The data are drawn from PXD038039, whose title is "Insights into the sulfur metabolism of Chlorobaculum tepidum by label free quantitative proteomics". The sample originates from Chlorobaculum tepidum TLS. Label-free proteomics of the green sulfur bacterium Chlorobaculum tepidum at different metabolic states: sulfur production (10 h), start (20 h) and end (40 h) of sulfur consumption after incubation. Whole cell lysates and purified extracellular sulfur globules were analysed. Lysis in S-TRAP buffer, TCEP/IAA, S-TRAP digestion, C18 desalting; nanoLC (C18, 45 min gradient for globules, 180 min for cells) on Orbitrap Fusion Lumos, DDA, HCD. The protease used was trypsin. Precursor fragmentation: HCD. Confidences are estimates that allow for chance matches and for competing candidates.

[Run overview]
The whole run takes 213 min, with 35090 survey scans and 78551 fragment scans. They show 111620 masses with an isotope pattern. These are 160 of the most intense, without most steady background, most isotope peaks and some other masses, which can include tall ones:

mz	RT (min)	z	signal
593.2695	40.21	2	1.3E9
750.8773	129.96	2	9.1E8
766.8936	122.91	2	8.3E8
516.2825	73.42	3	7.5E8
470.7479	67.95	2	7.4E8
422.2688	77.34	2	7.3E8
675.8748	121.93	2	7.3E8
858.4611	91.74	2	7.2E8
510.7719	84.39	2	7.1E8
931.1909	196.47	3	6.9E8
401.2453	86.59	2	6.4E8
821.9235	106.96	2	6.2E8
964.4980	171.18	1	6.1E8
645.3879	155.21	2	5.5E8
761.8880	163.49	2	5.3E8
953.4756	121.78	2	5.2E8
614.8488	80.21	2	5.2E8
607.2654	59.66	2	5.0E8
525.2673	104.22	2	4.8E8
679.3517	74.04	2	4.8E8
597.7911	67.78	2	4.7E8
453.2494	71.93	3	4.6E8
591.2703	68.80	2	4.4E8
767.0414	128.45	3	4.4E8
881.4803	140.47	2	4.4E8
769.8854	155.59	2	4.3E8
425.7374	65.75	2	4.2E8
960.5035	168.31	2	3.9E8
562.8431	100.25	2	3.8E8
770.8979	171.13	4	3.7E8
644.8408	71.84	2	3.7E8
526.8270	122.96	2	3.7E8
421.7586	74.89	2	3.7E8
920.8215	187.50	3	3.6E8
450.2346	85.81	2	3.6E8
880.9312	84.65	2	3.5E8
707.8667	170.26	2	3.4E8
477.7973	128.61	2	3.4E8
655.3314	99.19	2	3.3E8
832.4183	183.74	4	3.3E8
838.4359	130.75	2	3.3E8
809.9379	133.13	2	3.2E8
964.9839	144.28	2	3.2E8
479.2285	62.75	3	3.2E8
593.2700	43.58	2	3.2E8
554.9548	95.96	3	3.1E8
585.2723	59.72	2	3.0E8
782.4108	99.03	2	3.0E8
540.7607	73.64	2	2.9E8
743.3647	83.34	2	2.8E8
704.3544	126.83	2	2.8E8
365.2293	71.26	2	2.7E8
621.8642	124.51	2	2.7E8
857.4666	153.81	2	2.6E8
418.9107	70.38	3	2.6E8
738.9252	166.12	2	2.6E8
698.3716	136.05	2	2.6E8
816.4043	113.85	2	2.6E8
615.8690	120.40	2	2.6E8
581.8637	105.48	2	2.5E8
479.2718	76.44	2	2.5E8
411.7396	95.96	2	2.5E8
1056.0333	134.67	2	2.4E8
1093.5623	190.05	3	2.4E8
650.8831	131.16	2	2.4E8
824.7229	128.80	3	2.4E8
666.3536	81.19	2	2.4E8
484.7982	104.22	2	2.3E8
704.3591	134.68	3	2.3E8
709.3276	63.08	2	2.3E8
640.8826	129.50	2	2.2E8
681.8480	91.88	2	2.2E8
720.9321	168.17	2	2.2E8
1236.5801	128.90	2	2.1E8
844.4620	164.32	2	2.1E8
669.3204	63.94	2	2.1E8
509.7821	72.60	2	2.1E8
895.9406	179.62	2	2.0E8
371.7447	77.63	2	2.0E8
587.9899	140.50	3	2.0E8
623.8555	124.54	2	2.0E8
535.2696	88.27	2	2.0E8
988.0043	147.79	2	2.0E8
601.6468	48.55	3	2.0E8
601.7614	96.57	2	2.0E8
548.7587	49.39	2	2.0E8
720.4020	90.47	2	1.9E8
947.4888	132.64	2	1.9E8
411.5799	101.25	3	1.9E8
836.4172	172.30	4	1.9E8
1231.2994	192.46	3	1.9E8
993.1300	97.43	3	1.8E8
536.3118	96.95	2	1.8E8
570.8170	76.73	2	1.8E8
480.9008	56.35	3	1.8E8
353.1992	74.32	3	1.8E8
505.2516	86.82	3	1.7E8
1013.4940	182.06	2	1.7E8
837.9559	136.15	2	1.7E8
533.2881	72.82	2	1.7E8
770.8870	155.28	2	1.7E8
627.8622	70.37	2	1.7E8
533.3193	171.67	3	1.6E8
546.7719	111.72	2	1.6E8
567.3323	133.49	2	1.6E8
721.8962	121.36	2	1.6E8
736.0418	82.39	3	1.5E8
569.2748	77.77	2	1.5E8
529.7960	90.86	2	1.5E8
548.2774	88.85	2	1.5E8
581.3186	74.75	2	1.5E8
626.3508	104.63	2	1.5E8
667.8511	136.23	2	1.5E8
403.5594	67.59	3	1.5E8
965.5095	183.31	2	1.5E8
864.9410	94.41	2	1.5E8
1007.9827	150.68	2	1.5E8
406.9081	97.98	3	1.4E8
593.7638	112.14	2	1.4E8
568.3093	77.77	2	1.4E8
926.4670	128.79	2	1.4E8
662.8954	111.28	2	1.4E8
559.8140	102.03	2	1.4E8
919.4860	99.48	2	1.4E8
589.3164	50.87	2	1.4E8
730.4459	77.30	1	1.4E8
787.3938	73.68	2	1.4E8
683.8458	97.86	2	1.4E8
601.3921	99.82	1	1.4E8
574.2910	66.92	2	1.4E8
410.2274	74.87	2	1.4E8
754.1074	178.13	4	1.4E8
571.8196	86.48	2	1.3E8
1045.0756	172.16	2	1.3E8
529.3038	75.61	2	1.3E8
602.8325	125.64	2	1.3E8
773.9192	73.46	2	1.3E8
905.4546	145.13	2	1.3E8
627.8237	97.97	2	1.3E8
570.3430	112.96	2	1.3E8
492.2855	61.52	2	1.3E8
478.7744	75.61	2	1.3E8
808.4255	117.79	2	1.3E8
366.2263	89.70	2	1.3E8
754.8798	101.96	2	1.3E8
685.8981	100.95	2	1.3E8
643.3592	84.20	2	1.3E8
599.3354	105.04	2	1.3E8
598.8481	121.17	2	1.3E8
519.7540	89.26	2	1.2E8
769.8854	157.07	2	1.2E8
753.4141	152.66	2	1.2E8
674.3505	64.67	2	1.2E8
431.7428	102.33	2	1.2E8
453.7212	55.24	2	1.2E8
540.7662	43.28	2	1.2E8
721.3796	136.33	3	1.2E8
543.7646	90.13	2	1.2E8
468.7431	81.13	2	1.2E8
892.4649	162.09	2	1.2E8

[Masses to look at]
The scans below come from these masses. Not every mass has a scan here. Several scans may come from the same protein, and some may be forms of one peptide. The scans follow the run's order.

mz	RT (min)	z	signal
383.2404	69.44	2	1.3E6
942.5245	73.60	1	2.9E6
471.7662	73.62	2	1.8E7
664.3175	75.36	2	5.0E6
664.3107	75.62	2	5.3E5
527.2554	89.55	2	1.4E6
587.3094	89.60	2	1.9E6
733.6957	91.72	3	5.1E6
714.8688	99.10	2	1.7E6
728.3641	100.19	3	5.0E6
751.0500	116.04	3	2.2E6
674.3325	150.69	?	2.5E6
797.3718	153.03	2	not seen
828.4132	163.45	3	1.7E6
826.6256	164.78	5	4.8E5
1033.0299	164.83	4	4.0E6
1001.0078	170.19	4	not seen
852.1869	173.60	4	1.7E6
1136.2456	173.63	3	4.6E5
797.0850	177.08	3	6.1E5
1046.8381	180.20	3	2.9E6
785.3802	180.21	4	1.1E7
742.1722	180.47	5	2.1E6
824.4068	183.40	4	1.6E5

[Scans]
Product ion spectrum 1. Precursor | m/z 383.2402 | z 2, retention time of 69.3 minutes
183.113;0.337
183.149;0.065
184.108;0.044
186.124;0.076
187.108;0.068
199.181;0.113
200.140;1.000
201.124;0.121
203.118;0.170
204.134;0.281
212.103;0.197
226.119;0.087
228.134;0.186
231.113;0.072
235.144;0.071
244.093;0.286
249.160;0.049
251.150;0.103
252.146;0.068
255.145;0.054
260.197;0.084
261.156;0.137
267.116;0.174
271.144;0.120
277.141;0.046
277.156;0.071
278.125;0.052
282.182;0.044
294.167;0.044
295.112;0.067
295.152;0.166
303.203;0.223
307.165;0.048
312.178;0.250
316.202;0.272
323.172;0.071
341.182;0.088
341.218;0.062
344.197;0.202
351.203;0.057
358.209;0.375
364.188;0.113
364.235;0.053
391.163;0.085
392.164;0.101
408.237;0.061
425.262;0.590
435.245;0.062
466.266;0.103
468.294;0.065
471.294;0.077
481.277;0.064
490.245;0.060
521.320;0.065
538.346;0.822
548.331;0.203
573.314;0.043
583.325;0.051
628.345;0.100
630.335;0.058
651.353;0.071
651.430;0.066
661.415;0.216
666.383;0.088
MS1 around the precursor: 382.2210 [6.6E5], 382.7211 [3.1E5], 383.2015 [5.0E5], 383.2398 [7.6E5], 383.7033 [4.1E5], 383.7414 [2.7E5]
Peptide call: no reliable match

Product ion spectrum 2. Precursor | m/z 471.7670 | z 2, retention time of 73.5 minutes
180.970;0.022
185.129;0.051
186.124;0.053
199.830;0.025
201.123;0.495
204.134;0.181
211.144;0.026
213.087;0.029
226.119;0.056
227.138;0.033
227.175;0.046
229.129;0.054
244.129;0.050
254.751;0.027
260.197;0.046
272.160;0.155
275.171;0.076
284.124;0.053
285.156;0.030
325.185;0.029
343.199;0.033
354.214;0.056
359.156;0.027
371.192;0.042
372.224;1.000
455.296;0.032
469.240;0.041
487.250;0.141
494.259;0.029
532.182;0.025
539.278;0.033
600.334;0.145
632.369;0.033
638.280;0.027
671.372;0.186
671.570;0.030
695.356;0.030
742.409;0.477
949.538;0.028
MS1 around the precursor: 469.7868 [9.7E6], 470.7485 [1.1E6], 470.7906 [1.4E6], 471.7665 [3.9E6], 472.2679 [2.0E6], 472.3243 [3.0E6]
Peptide call: SLAAIDPAGK
Match probability: 0.99
Peak annotations:
* 185.129 = int(LA)
* 186.124 = y_2-H2O
* 201.123 = b_2
* 204.134 = y_2
* 213.087 = int(DP)
* 226.119 = int(PAG)
* 244.129 = y_5 2+
* 272.160 = b_3
* 275.171 = y_3
* 284.124 = int(DPA)
* 325.185 = b_4-H2O
* 343.199 = b_4
* 354.214 = y_4-H2O
* 371.192 = int(AAID)
* 372.224 = y_4
* 469.240 = y_5-H2O
* 487.250 = y_5
* 600.334 = y_6
* 671.372 = y_7
* 742.409 = y_8

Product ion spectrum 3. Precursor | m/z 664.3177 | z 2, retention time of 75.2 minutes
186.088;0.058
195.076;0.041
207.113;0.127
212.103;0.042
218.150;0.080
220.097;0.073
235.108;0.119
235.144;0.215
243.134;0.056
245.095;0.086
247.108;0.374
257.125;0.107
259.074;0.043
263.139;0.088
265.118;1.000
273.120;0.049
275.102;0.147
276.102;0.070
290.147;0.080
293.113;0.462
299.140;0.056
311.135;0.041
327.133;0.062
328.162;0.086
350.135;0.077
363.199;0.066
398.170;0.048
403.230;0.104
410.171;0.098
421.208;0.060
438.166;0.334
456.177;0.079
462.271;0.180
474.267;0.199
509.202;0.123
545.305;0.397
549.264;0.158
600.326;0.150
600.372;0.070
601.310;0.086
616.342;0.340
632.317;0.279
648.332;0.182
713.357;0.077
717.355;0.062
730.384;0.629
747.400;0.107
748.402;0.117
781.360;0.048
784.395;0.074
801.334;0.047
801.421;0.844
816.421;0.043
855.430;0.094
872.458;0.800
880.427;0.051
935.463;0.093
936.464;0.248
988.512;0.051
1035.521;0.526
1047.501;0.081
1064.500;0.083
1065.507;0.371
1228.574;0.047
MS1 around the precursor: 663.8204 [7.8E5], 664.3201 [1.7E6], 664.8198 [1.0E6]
Peptide call: EYYAANAAALDR
Match probability: 0.99
Peak annotations:
* 186.088 = int(AN)
* 207.113 = int(YA-CO)
* 235.108 = int(YA)
* 257.125 = int(AAN)
* 265.118 = a_2
* 273.120 = y_2-NH3
* 275.102 = b_2-H2O
* 290.147 = y_2
* 293.113 = b_2
* 299.140 = int(YY-CO)
* 327.133 = int(YY)
* 328.162 = int(AANA)
* 398.170 = int(YYA)
* 403.230 = y_3
* 438.166 = b_3-H2O
* 456.177 = b_3
* 474.267 = y_4
* 509.202 = b_4-H2O
* 545.305 = y_5
* 616.342 = y_6
* 713.357 = y_7-NH3
* 730.384 = y_7
* 784.395 = y_8-NH3
* 801.421 = y_8
* 855.430 = y_9-NH3
* 872.458 = y_9
* 1035.521 = y_10

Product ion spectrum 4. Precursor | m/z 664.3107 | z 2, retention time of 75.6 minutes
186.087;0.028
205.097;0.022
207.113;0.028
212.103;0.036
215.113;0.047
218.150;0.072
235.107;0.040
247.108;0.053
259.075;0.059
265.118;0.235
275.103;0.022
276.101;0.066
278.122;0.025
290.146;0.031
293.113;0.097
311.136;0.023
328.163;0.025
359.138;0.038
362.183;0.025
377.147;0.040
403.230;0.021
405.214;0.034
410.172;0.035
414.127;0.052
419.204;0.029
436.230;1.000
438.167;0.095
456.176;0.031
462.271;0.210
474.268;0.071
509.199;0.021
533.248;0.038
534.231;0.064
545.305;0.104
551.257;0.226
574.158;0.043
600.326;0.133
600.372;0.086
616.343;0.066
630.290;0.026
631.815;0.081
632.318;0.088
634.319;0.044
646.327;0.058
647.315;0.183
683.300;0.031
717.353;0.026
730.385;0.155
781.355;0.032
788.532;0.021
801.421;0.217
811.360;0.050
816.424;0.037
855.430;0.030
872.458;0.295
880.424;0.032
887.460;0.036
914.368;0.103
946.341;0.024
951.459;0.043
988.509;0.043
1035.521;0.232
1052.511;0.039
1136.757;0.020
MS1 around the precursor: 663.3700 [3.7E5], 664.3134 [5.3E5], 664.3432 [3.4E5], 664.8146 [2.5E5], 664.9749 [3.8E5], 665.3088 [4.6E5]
The same precursor as scan 3 and at about the same time. The peaks in common include scan 3's y_3, y_4, y_5, y_6, y_7, y_8, y_9 and y_10.
Peptide call: EYYAANAAALDR
Match probability: 0.90
Peak annotations:
* 265.118 = a_2
* 275.103 = b_2-H2O
* 290.146 = y_2
* 293.113 = b_2
* 328.163 = int(AANA)
* 403.230 = y_3
* 438.167 = b_3-H2O
* 456.176 = b_3
* 474.268 = y_4
* 509.199 = b_4-H2O
* 545.305 = y_5
* 616.343 = y_6
* 730.385 = y_7
* 801.421 = y_8
* 855.430 = y_9-NH3
* 872.458 = y_9
* 1035.521 = y_10

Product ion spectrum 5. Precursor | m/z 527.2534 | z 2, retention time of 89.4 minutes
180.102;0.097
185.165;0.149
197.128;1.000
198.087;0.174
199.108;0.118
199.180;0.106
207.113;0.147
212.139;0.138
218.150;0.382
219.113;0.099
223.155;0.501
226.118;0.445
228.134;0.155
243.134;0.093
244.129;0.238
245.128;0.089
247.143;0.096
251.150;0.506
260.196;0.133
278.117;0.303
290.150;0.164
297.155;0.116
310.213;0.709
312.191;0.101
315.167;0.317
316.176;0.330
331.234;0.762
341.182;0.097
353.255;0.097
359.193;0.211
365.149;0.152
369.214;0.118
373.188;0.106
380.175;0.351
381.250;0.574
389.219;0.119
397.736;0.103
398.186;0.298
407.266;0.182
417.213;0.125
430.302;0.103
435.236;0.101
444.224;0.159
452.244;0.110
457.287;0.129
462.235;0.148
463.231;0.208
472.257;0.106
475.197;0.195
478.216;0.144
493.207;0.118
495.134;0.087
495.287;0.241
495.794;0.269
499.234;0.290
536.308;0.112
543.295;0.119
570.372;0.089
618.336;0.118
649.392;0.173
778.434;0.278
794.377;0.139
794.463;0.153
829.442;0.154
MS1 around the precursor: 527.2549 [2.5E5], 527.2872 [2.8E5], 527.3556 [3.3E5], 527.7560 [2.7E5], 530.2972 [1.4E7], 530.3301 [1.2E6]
Peptide call: ATAAFVQSMQ
Match probability: 0.99
Peak annotations:
* 226.118 = b_3-H2O
* 244.129 = b_3
* 278.117 = y_2
* 297.155 = b_4-H2O
* 315.167 = b_4
* 365.149 = y_3
* 444.224 = b_5-H2O
* 462.235 = b_5
* 475.197 = y_4-H2O
* 493.207 = y_4
* 543.295 = b_6-H2O

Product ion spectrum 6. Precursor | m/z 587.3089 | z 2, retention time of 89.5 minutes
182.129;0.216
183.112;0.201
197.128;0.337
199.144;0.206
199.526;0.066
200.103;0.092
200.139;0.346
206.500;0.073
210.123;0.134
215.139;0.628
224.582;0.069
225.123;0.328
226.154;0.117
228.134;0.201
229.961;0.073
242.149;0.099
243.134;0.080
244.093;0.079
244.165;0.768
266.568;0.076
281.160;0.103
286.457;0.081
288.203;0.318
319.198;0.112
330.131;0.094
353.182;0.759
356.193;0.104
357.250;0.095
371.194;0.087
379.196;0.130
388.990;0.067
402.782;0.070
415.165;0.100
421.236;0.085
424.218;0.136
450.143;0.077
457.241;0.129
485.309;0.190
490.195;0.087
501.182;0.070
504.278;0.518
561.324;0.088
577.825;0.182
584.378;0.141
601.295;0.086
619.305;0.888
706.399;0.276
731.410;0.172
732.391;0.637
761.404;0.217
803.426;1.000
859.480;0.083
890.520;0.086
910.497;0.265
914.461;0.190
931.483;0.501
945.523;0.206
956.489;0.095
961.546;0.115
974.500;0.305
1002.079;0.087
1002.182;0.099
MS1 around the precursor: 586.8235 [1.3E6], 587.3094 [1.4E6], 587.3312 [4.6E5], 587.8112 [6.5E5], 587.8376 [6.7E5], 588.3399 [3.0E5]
Peptide call: ELQALDSEIR
Match probability: 0.99
Peak annotations:
* 200.103 = int(QA)
* 215.139 = a_2
* 225.123 = b_2-H2O
* 242.149 = int(LQ)
* 243.134 = b_2
* 288.203 = y_2
* 353.182 = b_3-H2O
* 371.194 = b_3
* 424.218 = b_4-H2O
* 457.241 = y_8-H2O 2+
* 504.278 = y_4
* 601.295 = y_5-H2O
* 619.305 = y_5
* 732.391 = y_6
* 803.426 = y_7
* 914.461 = y_8-NH3
* 931.483 = y_8
Probably co-isolated: VVDQM(+15.99)VGALPK, charge 2, m/z 586.82; its peaks: b_2 199.144, y_2 244.165, y_3 357.250, y_5 485.309, y_6 584.378, y_7 731.410, y_9 974.500

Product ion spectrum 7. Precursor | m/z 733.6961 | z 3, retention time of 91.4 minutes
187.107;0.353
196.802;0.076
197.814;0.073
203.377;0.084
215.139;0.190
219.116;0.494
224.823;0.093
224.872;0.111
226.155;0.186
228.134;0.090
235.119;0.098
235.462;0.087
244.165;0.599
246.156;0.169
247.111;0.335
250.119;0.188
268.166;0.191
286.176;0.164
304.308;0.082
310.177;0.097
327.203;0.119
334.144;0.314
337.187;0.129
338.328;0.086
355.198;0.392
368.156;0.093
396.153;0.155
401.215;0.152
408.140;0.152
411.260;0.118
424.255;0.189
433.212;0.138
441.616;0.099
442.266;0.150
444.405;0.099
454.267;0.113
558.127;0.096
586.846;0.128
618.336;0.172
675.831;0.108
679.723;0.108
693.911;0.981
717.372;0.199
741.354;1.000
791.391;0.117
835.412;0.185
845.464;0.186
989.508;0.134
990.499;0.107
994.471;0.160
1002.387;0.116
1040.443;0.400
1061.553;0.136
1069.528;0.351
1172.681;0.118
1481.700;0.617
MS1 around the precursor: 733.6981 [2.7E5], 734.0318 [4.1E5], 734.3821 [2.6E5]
Peptide call: VSVSVM(+15.99)VPSGGNPHTYEPTPK
Match probability: 0.90
Peak annotations:
* 187.107 = b_2
* 226.155 = y_2-H2O
* 244.165 = y_2
* 268.166 = b_3-H2O
* 286.176 = b_3
* 327.203 = y_3-H2O
* 334.144 = int(SVM(+15.99))
* 355.198 = b_4-H2O
* 424.255 = y_4-H2O
* 433.212 = int(VSVM(+15.99))
* 442.266 = y_4
* 454.267 = b_5-H2O
* 741.354 = y_14 2+
* 835.412 = y_7
* 1069.528 = y_9
* 1481.700 = y_14

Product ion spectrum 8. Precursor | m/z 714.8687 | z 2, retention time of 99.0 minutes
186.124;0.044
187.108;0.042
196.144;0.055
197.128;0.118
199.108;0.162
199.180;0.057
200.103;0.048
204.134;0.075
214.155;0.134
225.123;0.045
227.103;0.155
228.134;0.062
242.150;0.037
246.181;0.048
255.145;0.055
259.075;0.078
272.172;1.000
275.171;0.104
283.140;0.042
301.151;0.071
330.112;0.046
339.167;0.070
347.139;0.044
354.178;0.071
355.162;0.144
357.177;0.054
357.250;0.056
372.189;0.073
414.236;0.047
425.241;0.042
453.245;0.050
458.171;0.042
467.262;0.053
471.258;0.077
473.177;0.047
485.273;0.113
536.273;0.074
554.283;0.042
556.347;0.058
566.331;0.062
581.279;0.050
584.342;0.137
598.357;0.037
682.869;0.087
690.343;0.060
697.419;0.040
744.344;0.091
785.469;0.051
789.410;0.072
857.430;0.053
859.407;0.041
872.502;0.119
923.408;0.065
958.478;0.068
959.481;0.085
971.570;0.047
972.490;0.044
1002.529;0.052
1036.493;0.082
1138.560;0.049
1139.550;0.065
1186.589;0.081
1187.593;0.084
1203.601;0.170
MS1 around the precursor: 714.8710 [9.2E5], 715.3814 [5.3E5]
Peptide call: (-17.03)-QM(+15.99)AQVSHAALFVK
Match probability: 0.90
Peak annotations:
* 246.181 = y_2
* 259.075 = b_2
* 330.112 = b_3
* 458.171 = b_4
* 682.869 = precursor-CH4SO 2+
* 785.469 = y_7
* 859.407 = b_9-CH4SO
* 872.502 = y_8
* 923.408 = b_9
* 971.570 = y_9
* 972.490 = b_10-CH4SO
* 1036.493 = b_10
Probably co-isolated: QIDLTIYGHDPR, charge 2, m/z 714.37; its peaks: b_2 242.150, y_2 272.172, b_3 357.177, y_5 581.279, y_6 744.344, y_7 857.430, y_8 958.478, y_10 1186.589

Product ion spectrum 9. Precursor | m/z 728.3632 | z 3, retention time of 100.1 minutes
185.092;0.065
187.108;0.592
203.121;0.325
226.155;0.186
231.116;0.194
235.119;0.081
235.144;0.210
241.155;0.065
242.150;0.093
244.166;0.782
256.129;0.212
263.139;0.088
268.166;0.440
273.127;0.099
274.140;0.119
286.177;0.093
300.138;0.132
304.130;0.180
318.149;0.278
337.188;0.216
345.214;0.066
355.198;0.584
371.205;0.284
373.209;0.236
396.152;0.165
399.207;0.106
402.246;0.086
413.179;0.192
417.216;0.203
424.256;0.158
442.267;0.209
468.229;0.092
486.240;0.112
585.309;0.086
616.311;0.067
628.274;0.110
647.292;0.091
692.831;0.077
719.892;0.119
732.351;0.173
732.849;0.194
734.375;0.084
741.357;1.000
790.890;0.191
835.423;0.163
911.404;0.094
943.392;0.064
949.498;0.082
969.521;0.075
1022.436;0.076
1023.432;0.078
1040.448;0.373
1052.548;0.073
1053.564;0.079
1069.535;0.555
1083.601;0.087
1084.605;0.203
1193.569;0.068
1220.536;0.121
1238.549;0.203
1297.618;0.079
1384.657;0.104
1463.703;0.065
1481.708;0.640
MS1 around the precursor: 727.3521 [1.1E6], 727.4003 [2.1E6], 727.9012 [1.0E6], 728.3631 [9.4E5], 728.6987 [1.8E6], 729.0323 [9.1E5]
Relative to scan 7, the neutral mass is about 16.00 Da lighter. Recurring here: scan 7's b_2, b_3, y_2, y_4, y_7, y_9, y_14 and y_14 2+.
Peptide call: VSVSVMVPSGGNPHTYEPTPK
Match probability: 0.99
Peak annotations:
* 185.092 = int(PS)
* 187.108 = b_2
* 203.121 = int(VM-CO)
* 226.155 = y_2-H2O
* 231.116 = int(VM)
* 235.119 = int(PH)
* 244.166 = y_2
* 256.129 = int(SVS-H2O)
* 268.166 = b_3-H2O
* 274.140 = int(SVS)
* 286.177 = b_3
* 300.138 = int(SVM-H2O)
* 318.149 = int(SVM)
* 345.214 = y_3
* 355.198 = b_4-H2O
* 373.209 = b_4
* 413.179 = int(PSGGN)
* 417.216 = int(VSVM)
* 424.256 = y_4-H2O
* 442.267 = y_4
* 585.309 = b_6-H2O
* 628.274 = int(PHTYE)
* 692.831 = y_13 2+
* 732.351 = y_14-H2O 2+
* 732.849 = y_14-NH3 2+
* 734.375 = y_6
* 741.357 = y_14 2+
* 790.890 = y_15 2+
* 835.423 = y_7
* 1069.535 = y_9
* 1297.618 = y_12
* 1384.657 = y_13
* 1463.703 = y_14-H2O
* 1481.708 = y_14

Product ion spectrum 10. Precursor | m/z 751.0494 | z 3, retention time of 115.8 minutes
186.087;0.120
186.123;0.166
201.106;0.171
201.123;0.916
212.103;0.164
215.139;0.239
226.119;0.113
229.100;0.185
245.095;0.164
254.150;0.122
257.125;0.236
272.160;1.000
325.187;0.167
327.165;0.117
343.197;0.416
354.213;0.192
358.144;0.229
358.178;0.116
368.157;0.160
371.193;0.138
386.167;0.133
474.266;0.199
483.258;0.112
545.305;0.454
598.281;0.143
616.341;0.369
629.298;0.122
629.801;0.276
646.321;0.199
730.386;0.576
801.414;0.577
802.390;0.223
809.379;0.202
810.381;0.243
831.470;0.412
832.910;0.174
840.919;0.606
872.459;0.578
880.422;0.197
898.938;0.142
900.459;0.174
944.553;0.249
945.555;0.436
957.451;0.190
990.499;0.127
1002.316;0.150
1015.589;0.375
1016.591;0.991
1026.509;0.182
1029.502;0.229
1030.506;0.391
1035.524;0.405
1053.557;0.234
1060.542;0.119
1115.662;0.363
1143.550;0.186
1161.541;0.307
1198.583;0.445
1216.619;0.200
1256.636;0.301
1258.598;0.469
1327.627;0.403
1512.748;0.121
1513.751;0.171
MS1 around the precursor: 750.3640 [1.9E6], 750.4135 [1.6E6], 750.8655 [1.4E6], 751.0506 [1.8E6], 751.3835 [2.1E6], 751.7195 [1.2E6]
Relative to scan 3, this peptide measures about 923.51 Da heavier. The peaks in common include scan 3's y_4, y_5, y_6, y_7, y_8, y_9 and y_10. Moved by the same mass: that scan's b_2 to 1216.619 (b_12 here).
Peptide call: SLAAIDPAGKEYYAANAAALDR
Match probability: 0.99
Peak annotations:
* 186.087 = int(AN)
* 186.123 = int(GK)
* 201.123 = b_2
* 226.119 = int(PAG)
* 254.150 = b_3-H2O
* 257.125 = int(AAN)
* 272.160 = b_3
* 325.187 = b_4-H2O
* 343.197 = b_4
* 354.213 = int(PAGK)
* 371.193 = int(AAID)
* 474.266 = y_4
* 483.258 = int(PAGKE)
* 545.305 = y_5
* 616.341 = y_6
* 646.321 = int(PAGKEY)
* 730.386 = y_7
* 801.414 = y_8
* 840.919 = y_16 2+
* 872.459 = y_9
* 990.499 = y_19 2+
* 1030.506 = b_21-NH3 2+
* 1035.524 = y_10
* 1053.557 = b_11
* 1198.583 = y_11
* 1216.619 = b_12
* 1327.627 = y_12
* 1512.748 = y_14
* 1513.751 = y_14 iso1
Probably co-isolated: EGAQVALSNVATAIR, charge 2, m/z 750.41; its peaks: b_4 386.167, y_8 831.470, y_9 944.553, y_10 1015.589

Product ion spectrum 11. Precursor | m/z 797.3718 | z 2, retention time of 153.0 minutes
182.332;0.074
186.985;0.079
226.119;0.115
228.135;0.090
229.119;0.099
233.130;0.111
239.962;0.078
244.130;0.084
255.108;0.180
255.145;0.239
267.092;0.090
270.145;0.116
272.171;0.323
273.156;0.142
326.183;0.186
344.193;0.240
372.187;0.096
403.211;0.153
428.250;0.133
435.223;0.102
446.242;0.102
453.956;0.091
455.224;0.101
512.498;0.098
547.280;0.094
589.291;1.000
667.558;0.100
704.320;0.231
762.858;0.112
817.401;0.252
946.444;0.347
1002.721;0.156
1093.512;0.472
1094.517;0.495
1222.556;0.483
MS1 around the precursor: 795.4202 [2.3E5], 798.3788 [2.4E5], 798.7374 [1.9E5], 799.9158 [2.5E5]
Peptide call: AGSGVEFELDWMPR
Match probability: 0.99
Peak annotations:
* 226.119 = int(SGV-H2O)
* 229.119 = int(VE)
* 244.130 = int(SGV)
* 255.108 = b_4-H2O
* 255.145 = y_2-NH3
* 272.171 = y_2
* 344.193 = a_5
* 372.187 = b_5
* 403.211 = y_3
* 589.291 = y_4
* 704.320 = y_5
* 817.401 = y_6
* 946.444 = y_7
* 1093.512 = y_8
* 1094.517 = y_8 iso1
* 1222.556 = y_9

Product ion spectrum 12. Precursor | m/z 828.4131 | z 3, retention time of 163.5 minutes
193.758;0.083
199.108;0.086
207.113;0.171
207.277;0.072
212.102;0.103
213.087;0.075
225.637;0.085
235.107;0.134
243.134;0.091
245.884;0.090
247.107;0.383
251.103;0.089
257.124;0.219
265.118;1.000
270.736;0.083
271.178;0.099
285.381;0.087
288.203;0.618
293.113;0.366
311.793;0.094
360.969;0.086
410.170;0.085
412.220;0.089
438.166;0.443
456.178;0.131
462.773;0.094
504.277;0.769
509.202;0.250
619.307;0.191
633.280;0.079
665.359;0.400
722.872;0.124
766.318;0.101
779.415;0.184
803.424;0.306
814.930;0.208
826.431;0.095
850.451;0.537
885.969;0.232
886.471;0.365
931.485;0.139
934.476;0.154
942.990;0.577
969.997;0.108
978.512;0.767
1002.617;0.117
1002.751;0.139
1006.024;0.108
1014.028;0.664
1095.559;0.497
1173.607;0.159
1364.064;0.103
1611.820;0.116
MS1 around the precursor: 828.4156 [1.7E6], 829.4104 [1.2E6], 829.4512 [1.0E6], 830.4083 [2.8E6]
Peptide call: EYYAANAAALDRELQALDSEIR picked at isotope +1
Match probability: 0.99
Peak annotations:
* 207.113 = int(YA-CO)
* 235.107 = int(YA)
* 243.134 = int(EL)
* 257.124 = int(AAN)
* 265.118 = a_2
* 271.178 = y_2-NH3
* 288.203 = y_2
* 293.113 = b_2
* 438.166 = b_3-H2O
* 456.178 = b_3
* 504.277 = y_4
* 509.202 = b_4-H2O
* 619.307 = y_5
* 665.359 = y_11 2+
* 722.872 = y_12 2+
* 779.415 = y_13 2+
* 803.424 = y_7
* 814.930 = y_14 2+
* 850.451 = y_15 2+
* 885.969 = y_16 2+
* 886.471 = y_16 2+ iso1
* 931.485 = y_8
* 934.476 = y_17-NH3 2+
* 942.990 = y_17 2+
* 969.997 = y_18-NH3 2+
* 978.512 = y_18 2+
* 1014.028 = y_19 2+
* 1095.559 = y_20 2+
* 1173.607 = y_10
* 1611.820 = y_14-NH3

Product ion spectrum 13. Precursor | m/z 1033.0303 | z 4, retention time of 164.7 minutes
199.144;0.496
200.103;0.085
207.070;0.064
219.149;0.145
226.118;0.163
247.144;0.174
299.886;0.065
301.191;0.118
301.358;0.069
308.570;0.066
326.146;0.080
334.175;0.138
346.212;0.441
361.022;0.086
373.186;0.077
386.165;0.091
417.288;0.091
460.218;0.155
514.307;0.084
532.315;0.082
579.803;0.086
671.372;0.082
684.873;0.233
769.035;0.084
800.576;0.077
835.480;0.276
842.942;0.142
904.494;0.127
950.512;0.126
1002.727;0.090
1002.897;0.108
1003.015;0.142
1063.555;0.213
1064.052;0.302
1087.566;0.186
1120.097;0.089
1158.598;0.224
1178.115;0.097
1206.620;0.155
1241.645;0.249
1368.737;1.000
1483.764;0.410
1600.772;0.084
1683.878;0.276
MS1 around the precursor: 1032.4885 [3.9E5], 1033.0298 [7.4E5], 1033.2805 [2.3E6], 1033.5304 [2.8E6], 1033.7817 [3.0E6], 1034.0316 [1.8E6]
Peptide call: VVFVSPQFSSAQADAIAGDIGGQTVTVDPLAHDYAANLRK
Match probability: 0.90
Peak annotations:
* 199.144 = b_2
* 200.103 = int(AQ)
* 219.149 = int(VF-CO)
* 226.118 = int(PQ)
* 247.144 = int(VF)
* 301.191 = y_5 2+
* 334.175 = int(FVS)
* 346.212 = b_3
* 373.186 = int(PQF)
* 386.165 = int(AQAD)
* 460.218 = int(SPQF)
* 514.307 = b_5-H2O
* 532.315 = b_5
* 579.803 = y_10 2+
* 684.873 = y_12 2+
* 835.480 = y_7
* 904.494 = b_8
* 950.512 = y_8
* 1063.555 = y_20 2+
* 1064.052 = y_20 2+ iso1
* 1087.566 = y_9
* 1120.097 = y_21 2+
* 1158.598 = y_10
* 1241.645 = y_24 2+
* 1368.737 = y_12
* 1483.764 = y_13
* 1683.878 = y_15

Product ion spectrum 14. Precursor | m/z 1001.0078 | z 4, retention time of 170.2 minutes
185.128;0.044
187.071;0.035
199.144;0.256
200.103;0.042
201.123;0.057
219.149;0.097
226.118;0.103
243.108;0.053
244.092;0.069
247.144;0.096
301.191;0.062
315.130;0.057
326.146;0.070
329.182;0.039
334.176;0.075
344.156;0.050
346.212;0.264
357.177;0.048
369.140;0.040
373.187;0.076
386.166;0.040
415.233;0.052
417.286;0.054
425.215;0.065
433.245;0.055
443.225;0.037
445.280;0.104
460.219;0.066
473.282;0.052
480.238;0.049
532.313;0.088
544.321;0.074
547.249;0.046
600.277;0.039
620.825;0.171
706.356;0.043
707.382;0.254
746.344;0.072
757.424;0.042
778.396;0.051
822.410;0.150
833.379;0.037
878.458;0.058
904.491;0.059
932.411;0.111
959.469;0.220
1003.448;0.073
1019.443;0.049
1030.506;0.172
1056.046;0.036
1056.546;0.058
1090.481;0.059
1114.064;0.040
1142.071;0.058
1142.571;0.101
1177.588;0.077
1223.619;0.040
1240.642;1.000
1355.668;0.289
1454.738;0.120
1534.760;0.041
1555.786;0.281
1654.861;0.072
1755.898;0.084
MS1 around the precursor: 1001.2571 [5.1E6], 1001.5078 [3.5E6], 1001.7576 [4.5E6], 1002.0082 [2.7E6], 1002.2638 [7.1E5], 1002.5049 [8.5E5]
Against scan 13, this peptide measures about 128.09 Da lighter. The peaks in common include that scan's b_2, b_3, b_5 and b_8. Shifted by that mass: scan 13's y_7 to 707.382 (y_6 here), y_8 to 822.410 (y_7 here), y_9 to 959.469 (y_8 here), y_10 to 1030.506 (y_9 here), y_12 to 1240.642 (y_11 here).
Peptide call: VVFVSPQFSSAQADAIAGDIGGQTVTVDPLAHDYAANLR
Match probability: 0.99
Peak annotations:
* 185.128 = int(AI)
* 187.071 = int(AD)
* 199.144 = b_2
* 200.103 = int(AQ)
* 201.123 = int(TV)
* 219.149 = int(VF-CO)
* 226.118 = int(PQ)
* 243.108 = int(GGQ)
* 244.092 = int(AGD)
* 247.144 = int(VF)
* 315.130 = int(QAD)
* 329.182 = int(QTV)
* 334.176 = int(FVS)
* 344.156 = int(GGQT)
* 346.212 = b_3
* 357.177 = int(IAGD)
* 373.187 = int(PQF)
* 386.166 = int(AQAD)
* 417.286 = a_4
* 433.245 = int(VFVS)
* 445.280 = b_4
* 460.219 = int(SPQF)
* 473.282 = y_4
* 480.238 = y_8 2+
* 532.313 = b_5
* 544.321 = y_5
* 547.249 = int(PQFSS)
* 620.825 = y_11 2+
* 707.382 = y_6
* 757.424 = b_7
* 778.396 = y_14 2+
* 822.410 = y_7
* 878.458 = y_16 2+
* 904.491 = b_8
* 959.469 = y_8
* 1030.506 = y_9
* 1056.046 = y_20 2+
* 1056.546 = y_20 2+ iso1
* 1142.071 = y_22 2+
* 1142.571 = y_22 2+ iso1
* 1177.588 = y_23 2+
* 1223.619 = y_11-NH3
* 1240.642 = y_11
* 1355.668 = y_12
* 1454.738 = y_13
* 1534.760 = b_15
* 1555.786 = y_14
* 1654.861 = y_15
* 1755.898 = y_16

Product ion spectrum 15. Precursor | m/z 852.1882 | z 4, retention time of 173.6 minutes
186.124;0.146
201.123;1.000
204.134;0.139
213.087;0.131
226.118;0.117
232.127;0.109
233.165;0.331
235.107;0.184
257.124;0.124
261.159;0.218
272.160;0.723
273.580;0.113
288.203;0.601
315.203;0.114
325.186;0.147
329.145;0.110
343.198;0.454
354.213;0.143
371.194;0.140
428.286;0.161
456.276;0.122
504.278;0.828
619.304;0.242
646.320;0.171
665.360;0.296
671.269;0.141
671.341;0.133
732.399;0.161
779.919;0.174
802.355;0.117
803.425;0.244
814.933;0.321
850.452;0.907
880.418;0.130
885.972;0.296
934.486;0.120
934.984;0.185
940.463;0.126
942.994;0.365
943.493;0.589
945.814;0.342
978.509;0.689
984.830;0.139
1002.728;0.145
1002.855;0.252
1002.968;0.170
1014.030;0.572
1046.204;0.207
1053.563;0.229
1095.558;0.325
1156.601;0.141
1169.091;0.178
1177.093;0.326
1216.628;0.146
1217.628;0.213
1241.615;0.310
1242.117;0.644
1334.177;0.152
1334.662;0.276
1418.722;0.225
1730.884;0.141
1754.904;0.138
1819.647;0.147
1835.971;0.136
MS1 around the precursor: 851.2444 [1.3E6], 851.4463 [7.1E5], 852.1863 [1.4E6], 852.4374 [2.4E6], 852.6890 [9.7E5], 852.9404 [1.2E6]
Against scan 10, the neutral mass is about 1154.60 Da heavier. The peaks in common include that scan's b_2, b_3, b_4, b_11 and b_12.
Peptide call: SLAAIDPAGKEYYAANAAALDRELQALDSEIR
Match probability: 0.99
Peak annotations:
* 186.124 = int(GK)
* 201.123 = b_2
* 213.087 = int(DP)
* 226.118 = int(PAG)
* 235.107 = int(YA)
* 257.124 = int(AAN)
* 272.160 = b_3
* 288.203 = y_2
* 315.203 = a_4
* 325.186 = b_4-H2O
* 343.198 = b_4
* 354.213 = int(PAGK)
* 371.194 = int(ELQ)
* 504.278 = y_4
* 619.304 = y_5
* 646.320 = int(PAGKEY)
* 665.360 = y_11 2+
* 803.425 = y_7
* 814.933 = y_14 2+
* 850.452 = y_15 2+
* 885.972 = y_16 2+
* 934.486 = y_17-NH3 2+
* 934.984 = y_17-NH3 2+ iso1
* 942.994 = y_17 2+
* 943.493 = y_17 2+ iso1
* 945.814 = y_26 3+
* 978.509 = y_18 2+
* 1014.030 = y_19 2+
* 1053.563 = b_11
* 1095.558 = y_20 2+
* 1177.093 = y_21 2+
* 1216.628 = b_12
* 1217.628 = b_12 iso1
* 1241.615 = y_22 2+
* 1242.117 = y_22 2+ iso1
* 1334.177 = y_24 2+

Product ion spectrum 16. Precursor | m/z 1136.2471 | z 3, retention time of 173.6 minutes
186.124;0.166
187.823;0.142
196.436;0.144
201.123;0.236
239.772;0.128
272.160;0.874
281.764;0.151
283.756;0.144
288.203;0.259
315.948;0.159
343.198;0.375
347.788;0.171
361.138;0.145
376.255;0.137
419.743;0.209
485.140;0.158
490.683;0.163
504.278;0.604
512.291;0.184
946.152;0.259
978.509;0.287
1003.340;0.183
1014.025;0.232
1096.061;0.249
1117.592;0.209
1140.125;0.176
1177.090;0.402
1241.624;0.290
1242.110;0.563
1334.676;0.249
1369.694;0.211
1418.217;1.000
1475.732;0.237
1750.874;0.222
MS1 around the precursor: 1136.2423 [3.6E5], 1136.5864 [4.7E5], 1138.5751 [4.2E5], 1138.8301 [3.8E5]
Peptide call: SLAAIDPAGKEYYAANAAALDRELQALDSEIR picked at isotope +1
Match probability: 0.90
Peak annotations:
* 186.124 = int(GK)
* 201.123 = b_2
* 272.160 = b_3
* 288.203 = y_2
* 343.198 = b_4
* 504.278 = y_4
* 978.509 = y_18 2+
* 1014.025 = y_19 2+
* 1177.090 = y_21 2+
* 1241.624 = y_22 2+
* 1369.694 = y_25 2+
* 1418.217 = y_26 2+
* 1475.732 = y_27 2+

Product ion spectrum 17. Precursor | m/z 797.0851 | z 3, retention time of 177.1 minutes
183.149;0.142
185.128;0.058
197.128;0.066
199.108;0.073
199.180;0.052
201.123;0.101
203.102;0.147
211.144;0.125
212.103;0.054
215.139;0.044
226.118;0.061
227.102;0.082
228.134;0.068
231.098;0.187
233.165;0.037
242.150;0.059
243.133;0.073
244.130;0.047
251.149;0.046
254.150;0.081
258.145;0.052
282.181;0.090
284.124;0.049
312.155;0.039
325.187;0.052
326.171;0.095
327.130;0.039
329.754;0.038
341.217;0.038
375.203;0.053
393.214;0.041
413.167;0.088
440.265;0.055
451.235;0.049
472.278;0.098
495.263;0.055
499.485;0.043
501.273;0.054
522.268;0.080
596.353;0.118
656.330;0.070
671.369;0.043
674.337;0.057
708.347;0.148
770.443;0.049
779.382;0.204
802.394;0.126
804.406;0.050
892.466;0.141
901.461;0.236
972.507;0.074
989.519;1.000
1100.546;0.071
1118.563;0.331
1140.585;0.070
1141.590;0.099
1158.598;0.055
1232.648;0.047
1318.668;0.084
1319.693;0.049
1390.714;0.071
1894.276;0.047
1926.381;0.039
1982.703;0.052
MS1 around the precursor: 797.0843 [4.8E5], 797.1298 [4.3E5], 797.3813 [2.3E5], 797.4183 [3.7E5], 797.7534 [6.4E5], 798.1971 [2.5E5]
Peptide call: TESDKLQVVASIEPLAWFAER
Match probability: 0.99
Peak annotations:
* 183.149 = int(PL-CO)
* 185.128 = int(LA)
* 199.108 = int(EP-CO)
* 201.123 = int(SI)
* 203.102 = a_2
* 211.144 = int(PL)
* 215.139 = int(IE-CO)
* 227.102 = int(EP)
* 228.134 = int(QV)
* 231.098 = b_2
* 242.150 = int(LQ)
* 243.133 = int(IE)
* 244.130 = int(DK)
* 258.145 = int(VAS)
* 282.181 = int(PLA)
* 341.217 = int(LQV)
* 375.203 = y_3
* 451.235 = b_8 2+
* 495.263 = y_8 2+
* 522.268 = y_4
* 656.330 = b_6-H2O
* 674.337 = b_6
* 708.347 = y_5
* 779.382 = y_6
* 802.394 = b_7
* 892.466 = y_7
* 901.461 = b_8
* 989.519 = y_8
* 1100.546 = y_9-H2O
* 1118.563 = y_9
* 1140.585 = b_11-H2O
* 1141.590 = b_11-H2O iso1
* 1158.598 = b_11
* 1318.668 = y_11

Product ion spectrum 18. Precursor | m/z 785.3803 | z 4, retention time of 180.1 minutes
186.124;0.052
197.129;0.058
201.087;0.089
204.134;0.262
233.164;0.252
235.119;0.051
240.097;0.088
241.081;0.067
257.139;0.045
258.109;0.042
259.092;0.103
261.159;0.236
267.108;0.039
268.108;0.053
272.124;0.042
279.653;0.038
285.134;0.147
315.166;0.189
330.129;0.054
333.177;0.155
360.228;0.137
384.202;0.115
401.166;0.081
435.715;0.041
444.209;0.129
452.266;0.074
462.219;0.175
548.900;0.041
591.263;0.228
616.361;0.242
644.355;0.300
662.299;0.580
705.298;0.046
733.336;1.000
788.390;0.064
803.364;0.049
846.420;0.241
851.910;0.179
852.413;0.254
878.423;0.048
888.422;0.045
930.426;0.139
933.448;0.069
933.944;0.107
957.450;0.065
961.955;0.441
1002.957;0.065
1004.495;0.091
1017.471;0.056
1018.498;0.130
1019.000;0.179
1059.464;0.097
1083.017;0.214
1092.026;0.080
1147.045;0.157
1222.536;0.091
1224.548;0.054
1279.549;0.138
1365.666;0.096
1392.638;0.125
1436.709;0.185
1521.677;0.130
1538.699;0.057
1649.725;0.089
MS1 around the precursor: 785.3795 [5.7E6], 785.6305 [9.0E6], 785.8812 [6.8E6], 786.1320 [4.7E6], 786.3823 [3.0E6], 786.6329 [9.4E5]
Peptide call: FLVFHPAWGYFAHEYGLEQIAAEEEGK
Match probability: 0.99
Peak annotations:
* 186.124 = y_2-H2O
* 201.087 = int(AE)
* 204.134 = y_2
* 233.164 = a_2
* 235.119 = int(HP)
* 240.097 = int(EQ-H2O)
* 241.081 = int(EE-H2O)
* 257.139 = int(FH-CO)
* 258.109 = int(EQ)
* 259.092 = int(EE)
* 261.159 = b_2
* 267.108 = int(HE)
* 272.124 = int(AAE)
* 285.134 = int(FH)
* 315.166 = y_3-H2O
* 330.129 = int(AEE)
* 333.177 = y_3
* 360.228 = b_3
* 384.202 = int(VFH)
* 401.166 = int(AAEE)
* 444.209 = y_4-H2O
* 462.219 = y_4
* 591.263 = y_5
* 616.361 = a_5
* 644.355 = b_5
* 662.299 = y_6
* 733.336 = y_7
* 846.420 = y_8
* 851.910 = b_14 2+
* 852.413 = b_14 2+ iso1
* 933.448 = b_15 2+
* 933.944 = b_15 2+ iso1
* 957.450 = y_9-NH3
* 961.955 = b_16 2+
* 1018.498 = b_17 2+
* 1019.000 = b_17 2+ iso1
* 1083.017 = b_18 2+
* 1147.045 = b_19 2+
* 1365.666 = b_11
* 1436.709 = b_12

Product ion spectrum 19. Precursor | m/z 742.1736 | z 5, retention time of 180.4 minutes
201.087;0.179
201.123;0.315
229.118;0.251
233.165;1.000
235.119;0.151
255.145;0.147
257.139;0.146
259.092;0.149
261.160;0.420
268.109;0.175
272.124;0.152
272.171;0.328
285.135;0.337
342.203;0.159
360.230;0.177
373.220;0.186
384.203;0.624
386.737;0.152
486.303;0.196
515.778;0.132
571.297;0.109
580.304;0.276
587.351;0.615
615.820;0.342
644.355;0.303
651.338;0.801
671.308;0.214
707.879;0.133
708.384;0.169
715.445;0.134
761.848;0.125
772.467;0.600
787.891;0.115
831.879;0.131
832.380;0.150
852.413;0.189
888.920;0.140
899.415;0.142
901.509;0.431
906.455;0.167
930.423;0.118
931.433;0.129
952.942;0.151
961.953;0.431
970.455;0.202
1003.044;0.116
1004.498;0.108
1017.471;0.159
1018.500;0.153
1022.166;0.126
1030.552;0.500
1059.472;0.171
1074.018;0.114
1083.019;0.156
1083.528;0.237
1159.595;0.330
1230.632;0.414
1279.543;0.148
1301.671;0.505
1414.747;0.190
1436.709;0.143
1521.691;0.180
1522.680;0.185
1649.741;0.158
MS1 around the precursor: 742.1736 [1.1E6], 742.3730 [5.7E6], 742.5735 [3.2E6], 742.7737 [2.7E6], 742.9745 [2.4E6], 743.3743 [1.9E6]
Relative to scan 18, the neutral mass is about 568.34 Da heavier. The peaks in common include that scan's b_2, b_3, b_5, b_12, b_16 2+, b_17 2+ and b_18 2+. Shifted by that mass: scan 18's y_2 to 772.467 (y_7 here), y_3 to 901.509 (y_8 here), y_4 to 1030.552 (y_9 here), y_5 to 1159.595 (y_10 here), y_6 to 1230.632 (y_11 here).
Peptide call: FLVFHPAWGYFAHEYGLEQIAAEEEGKTLTPR
Match probability: 0.99
Peak annotations:
* 201.087 = int(AE)
* 233.165 = a_2
* 235.119 = int(HP)
* 255.145 = y_2-NH3
* 257.139 = int(FH-CO)
* 259.092 = int(EE)
* 261.160 = b_2
* 272.124 = int(AAE)
* 272.171 = y_2
* 285.135 = int(FH)
* 360.230 = b_3
* 373.220 = y_3
* 384.203 = int(VFH)
* 386.737 = y_7 2+
* 486.303 = y_4
* 515.778 = y_9 2+
* 571.297 = y_10-H2O 2+
* 580.304 = y_10 2+
* 587.351 = y_5
* 615.820 = y_11 2+
* 644.355 = b_5
* 651.338 = y_12 2+
* 707.879 = y_13 2+
* 708.384 = y_13 2+ iso1
* 715.445 = y_6
* 772.467 = y_7
* 901.509 = y_8
* 952.942 = b_16-H2O 2+
* 961.953 = b_16 2+
* 1018.500 = b_17 2+
* 1030.552 = y_9
* 1074.018 = b_18-H2O 2+
* 1083.019 = b_18 2+
* 1083.528 = b_18 2+ iso1
* 1159.595 = y_10
* 1230.632 = y_11
* 1301.671 = y_12
* 1414.747 = y_13
* 1436.709 = b_12
Probably co-isolated: DLIFAQPEQTLAEVFETM(+15.99)K, charge 3, m/z 742.71; its peaks: b_2 229.118, b_3 342.203, y_5 671.308, y_7 899.415, y_8 970.455

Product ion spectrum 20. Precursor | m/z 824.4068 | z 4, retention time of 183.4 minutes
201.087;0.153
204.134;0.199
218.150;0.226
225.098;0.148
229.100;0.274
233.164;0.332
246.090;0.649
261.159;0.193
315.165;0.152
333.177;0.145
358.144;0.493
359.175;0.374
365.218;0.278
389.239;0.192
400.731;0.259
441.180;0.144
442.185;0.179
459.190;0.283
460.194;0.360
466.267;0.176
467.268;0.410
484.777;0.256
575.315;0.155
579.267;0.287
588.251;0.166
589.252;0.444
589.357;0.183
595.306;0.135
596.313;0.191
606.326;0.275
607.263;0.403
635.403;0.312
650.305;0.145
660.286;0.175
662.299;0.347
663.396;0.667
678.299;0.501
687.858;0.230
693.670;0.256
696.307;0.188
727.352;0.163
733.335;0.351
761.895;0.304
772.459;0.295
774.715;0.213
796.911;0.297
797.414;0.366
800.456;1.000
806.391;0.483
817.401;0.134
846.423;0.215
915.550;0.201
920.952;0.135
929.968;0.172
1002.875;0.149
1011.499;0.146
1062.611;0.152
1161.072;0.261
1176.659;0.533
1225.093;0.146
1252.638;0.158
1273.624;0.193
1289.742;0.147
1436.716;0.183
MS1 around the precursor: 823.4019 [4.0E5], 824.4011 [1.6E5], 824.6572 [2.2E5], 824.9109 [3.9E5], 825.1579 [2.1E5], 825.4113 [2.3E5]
Against scan 18, the neutral mass is about 156.11 Da heavier. Shared peaks include that scan's y_2, y_3, y_6, y_7 and y_8. Shifted by that mass, divided by the ion's charge: that scan's b_5 to 800.456 (b_6 here), b_14 2+ to 929.968 (b_15 2+ here), b_15 2+ to 1011.499 (b_16 2+ here), b_18 2+ to 1161.072 (b_19 2+ here), b_19 2+ to 1225.093 (b_20 2+ here).
Peptide call: RFLVFHPAWGYFAHEYGLEQIAAEEEGK
Match probability: 0.99
Peak annotations:
* 204.134 = y_2
* 315.165 = y_3-H2O
* 333.177 = y_3
* 400.731 = b_6 2+
* 484.777 = b_8 2+
* 606.326 = b_10 2+
* 635.403 = a_5
* 662.299 = y_6
* 663.396 = b_5
* 687.858 = b_11 2+
* 693.670 = b_17 3+
* 733.335 = y_7
* 772.459 = a_6
* 796.911 = b_13 2+
* 797.414 = b_13 2+ iso1
* 800.456 = b_6
* 846.423 = y_8
* 920.952 = b_15-H2O 2+
* 929.968 = b_15 2+
* 1011.499 = b_16 2+
* 1161.072 = b_19 2+
* 1225.093 = b_20 2+
* 1273.624 = y_12

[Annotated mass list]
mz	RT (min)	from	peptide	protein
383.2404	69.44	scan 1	not assigned	-
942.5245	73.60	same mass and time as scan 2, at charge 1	SLAAIDPAGK	Adhesion protein, putative (Q8KAQ0)
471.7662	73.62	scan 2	SLAAIDPAGK	Adhesion protein, putative (Q8KAQ0)
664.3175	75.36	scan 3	EYYAANAAALDR	Adhesion protein, putative (Q8KAQ0)
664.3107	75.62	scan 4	EYYAANAAALDR	Adhesion protein, putative (Q8KAQ0)
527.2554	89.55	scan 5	ATAAFVQSMQ	Adhesion protein, putative (Q8KAQ0)
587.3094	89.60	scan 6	ELQALDSEIR	Adhesion protein, putative (Q8KAQ0)
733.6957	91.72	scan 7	VSVSVM(+15.99)VPSGGNPHTYEPTPK	Adhesion protein, putative (Q8KAQ0)
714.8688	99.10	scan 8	(-17.03)-QM(+15.99)AQVSHAALFVK	Adhesion protein, putative (Q8KAQ0)
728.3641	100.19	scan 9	VSVSVMVPSGGNPHTYEPTPK	Adhesion protein, putative (Q8KAQ0)
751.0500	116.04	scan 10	SLAAIDPAGKEYYAANAAALDR	Adhesion protein, putative (Q8KAQ0)
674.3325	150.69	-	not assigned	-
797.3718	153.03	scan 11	AGSGVEFELDWMPR	Adhesion protein, putative (Q8KAQ0)
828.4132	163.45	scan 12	EYYAANAAALDRELQALDSEIR picked at isotope +1	Adhesion protein, putative (Q8KAQ0)
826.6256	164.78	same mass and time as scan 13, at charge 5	VVFVSPQFSSAQADAIAGDIGGQTVTVDPLAHDYAANLRK	Adhesion protein, putative (Q8KAQ0)
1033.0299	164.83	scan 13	VVFVSPQFSSAQADAIAGDIGGQTVTVDPLAHDYAANLRK	Adhesion protein, putative (Q8KAQ0)
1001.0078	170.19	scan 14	VVFVSPQFSSAQADAIAGDIGGQTVTVDPLAHDYAANLR	Adhesion protein, putative (Q8KAQ0)
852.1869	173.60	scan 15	SLAAIDPAGKEYYAANAAALDRELQALDSEIR	Adhesion protein, putative (Q8KAQ0)
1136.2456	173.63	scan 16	SLAAIDPAGKEYYAANAAALDRELQALDSEIR picked at isotope +1	Adhesion protein, putative (Q8KAQ0)
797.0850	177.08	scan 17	TESDKLQVVASIEPLAWFAER	Adhesion protein, putative (Q8KAQ0)
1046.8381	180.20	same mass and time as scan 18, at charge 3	FLVFHPAWGYFAHEYGLEQIAAEEEGK	Adhesion protein, putative (Q8KAQ0)
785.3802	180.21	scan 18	FLVFHPAWGYFAHEYGLEQIAAEEEGK	Adhesion protein, putative (Q8KAQ0)
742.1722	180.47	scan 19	FLVFHPAWGYFAHEYGLEQIAAEEEGKTLTPR	Adhesion protein, putative (Q8KAQ0)
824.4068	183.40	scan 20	RFLVFHPAWGYFAHEYGLEQIAAEEEGK	Adhesion protein, putative (Q8KAQ0)

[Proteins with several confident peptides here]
- Scans 2, 3, 4, 5, 6, 7, 8, 9, 10, 11, 12, 13, 14, 15, 16, 17, 18, 19 and 20: 16 peptides of Adhesion protein, putative (CT2106, Q8KAQ0). These scans cover residues 70-90, 96-143, 206-237, 247-279 and 295-344 of its 344 residues.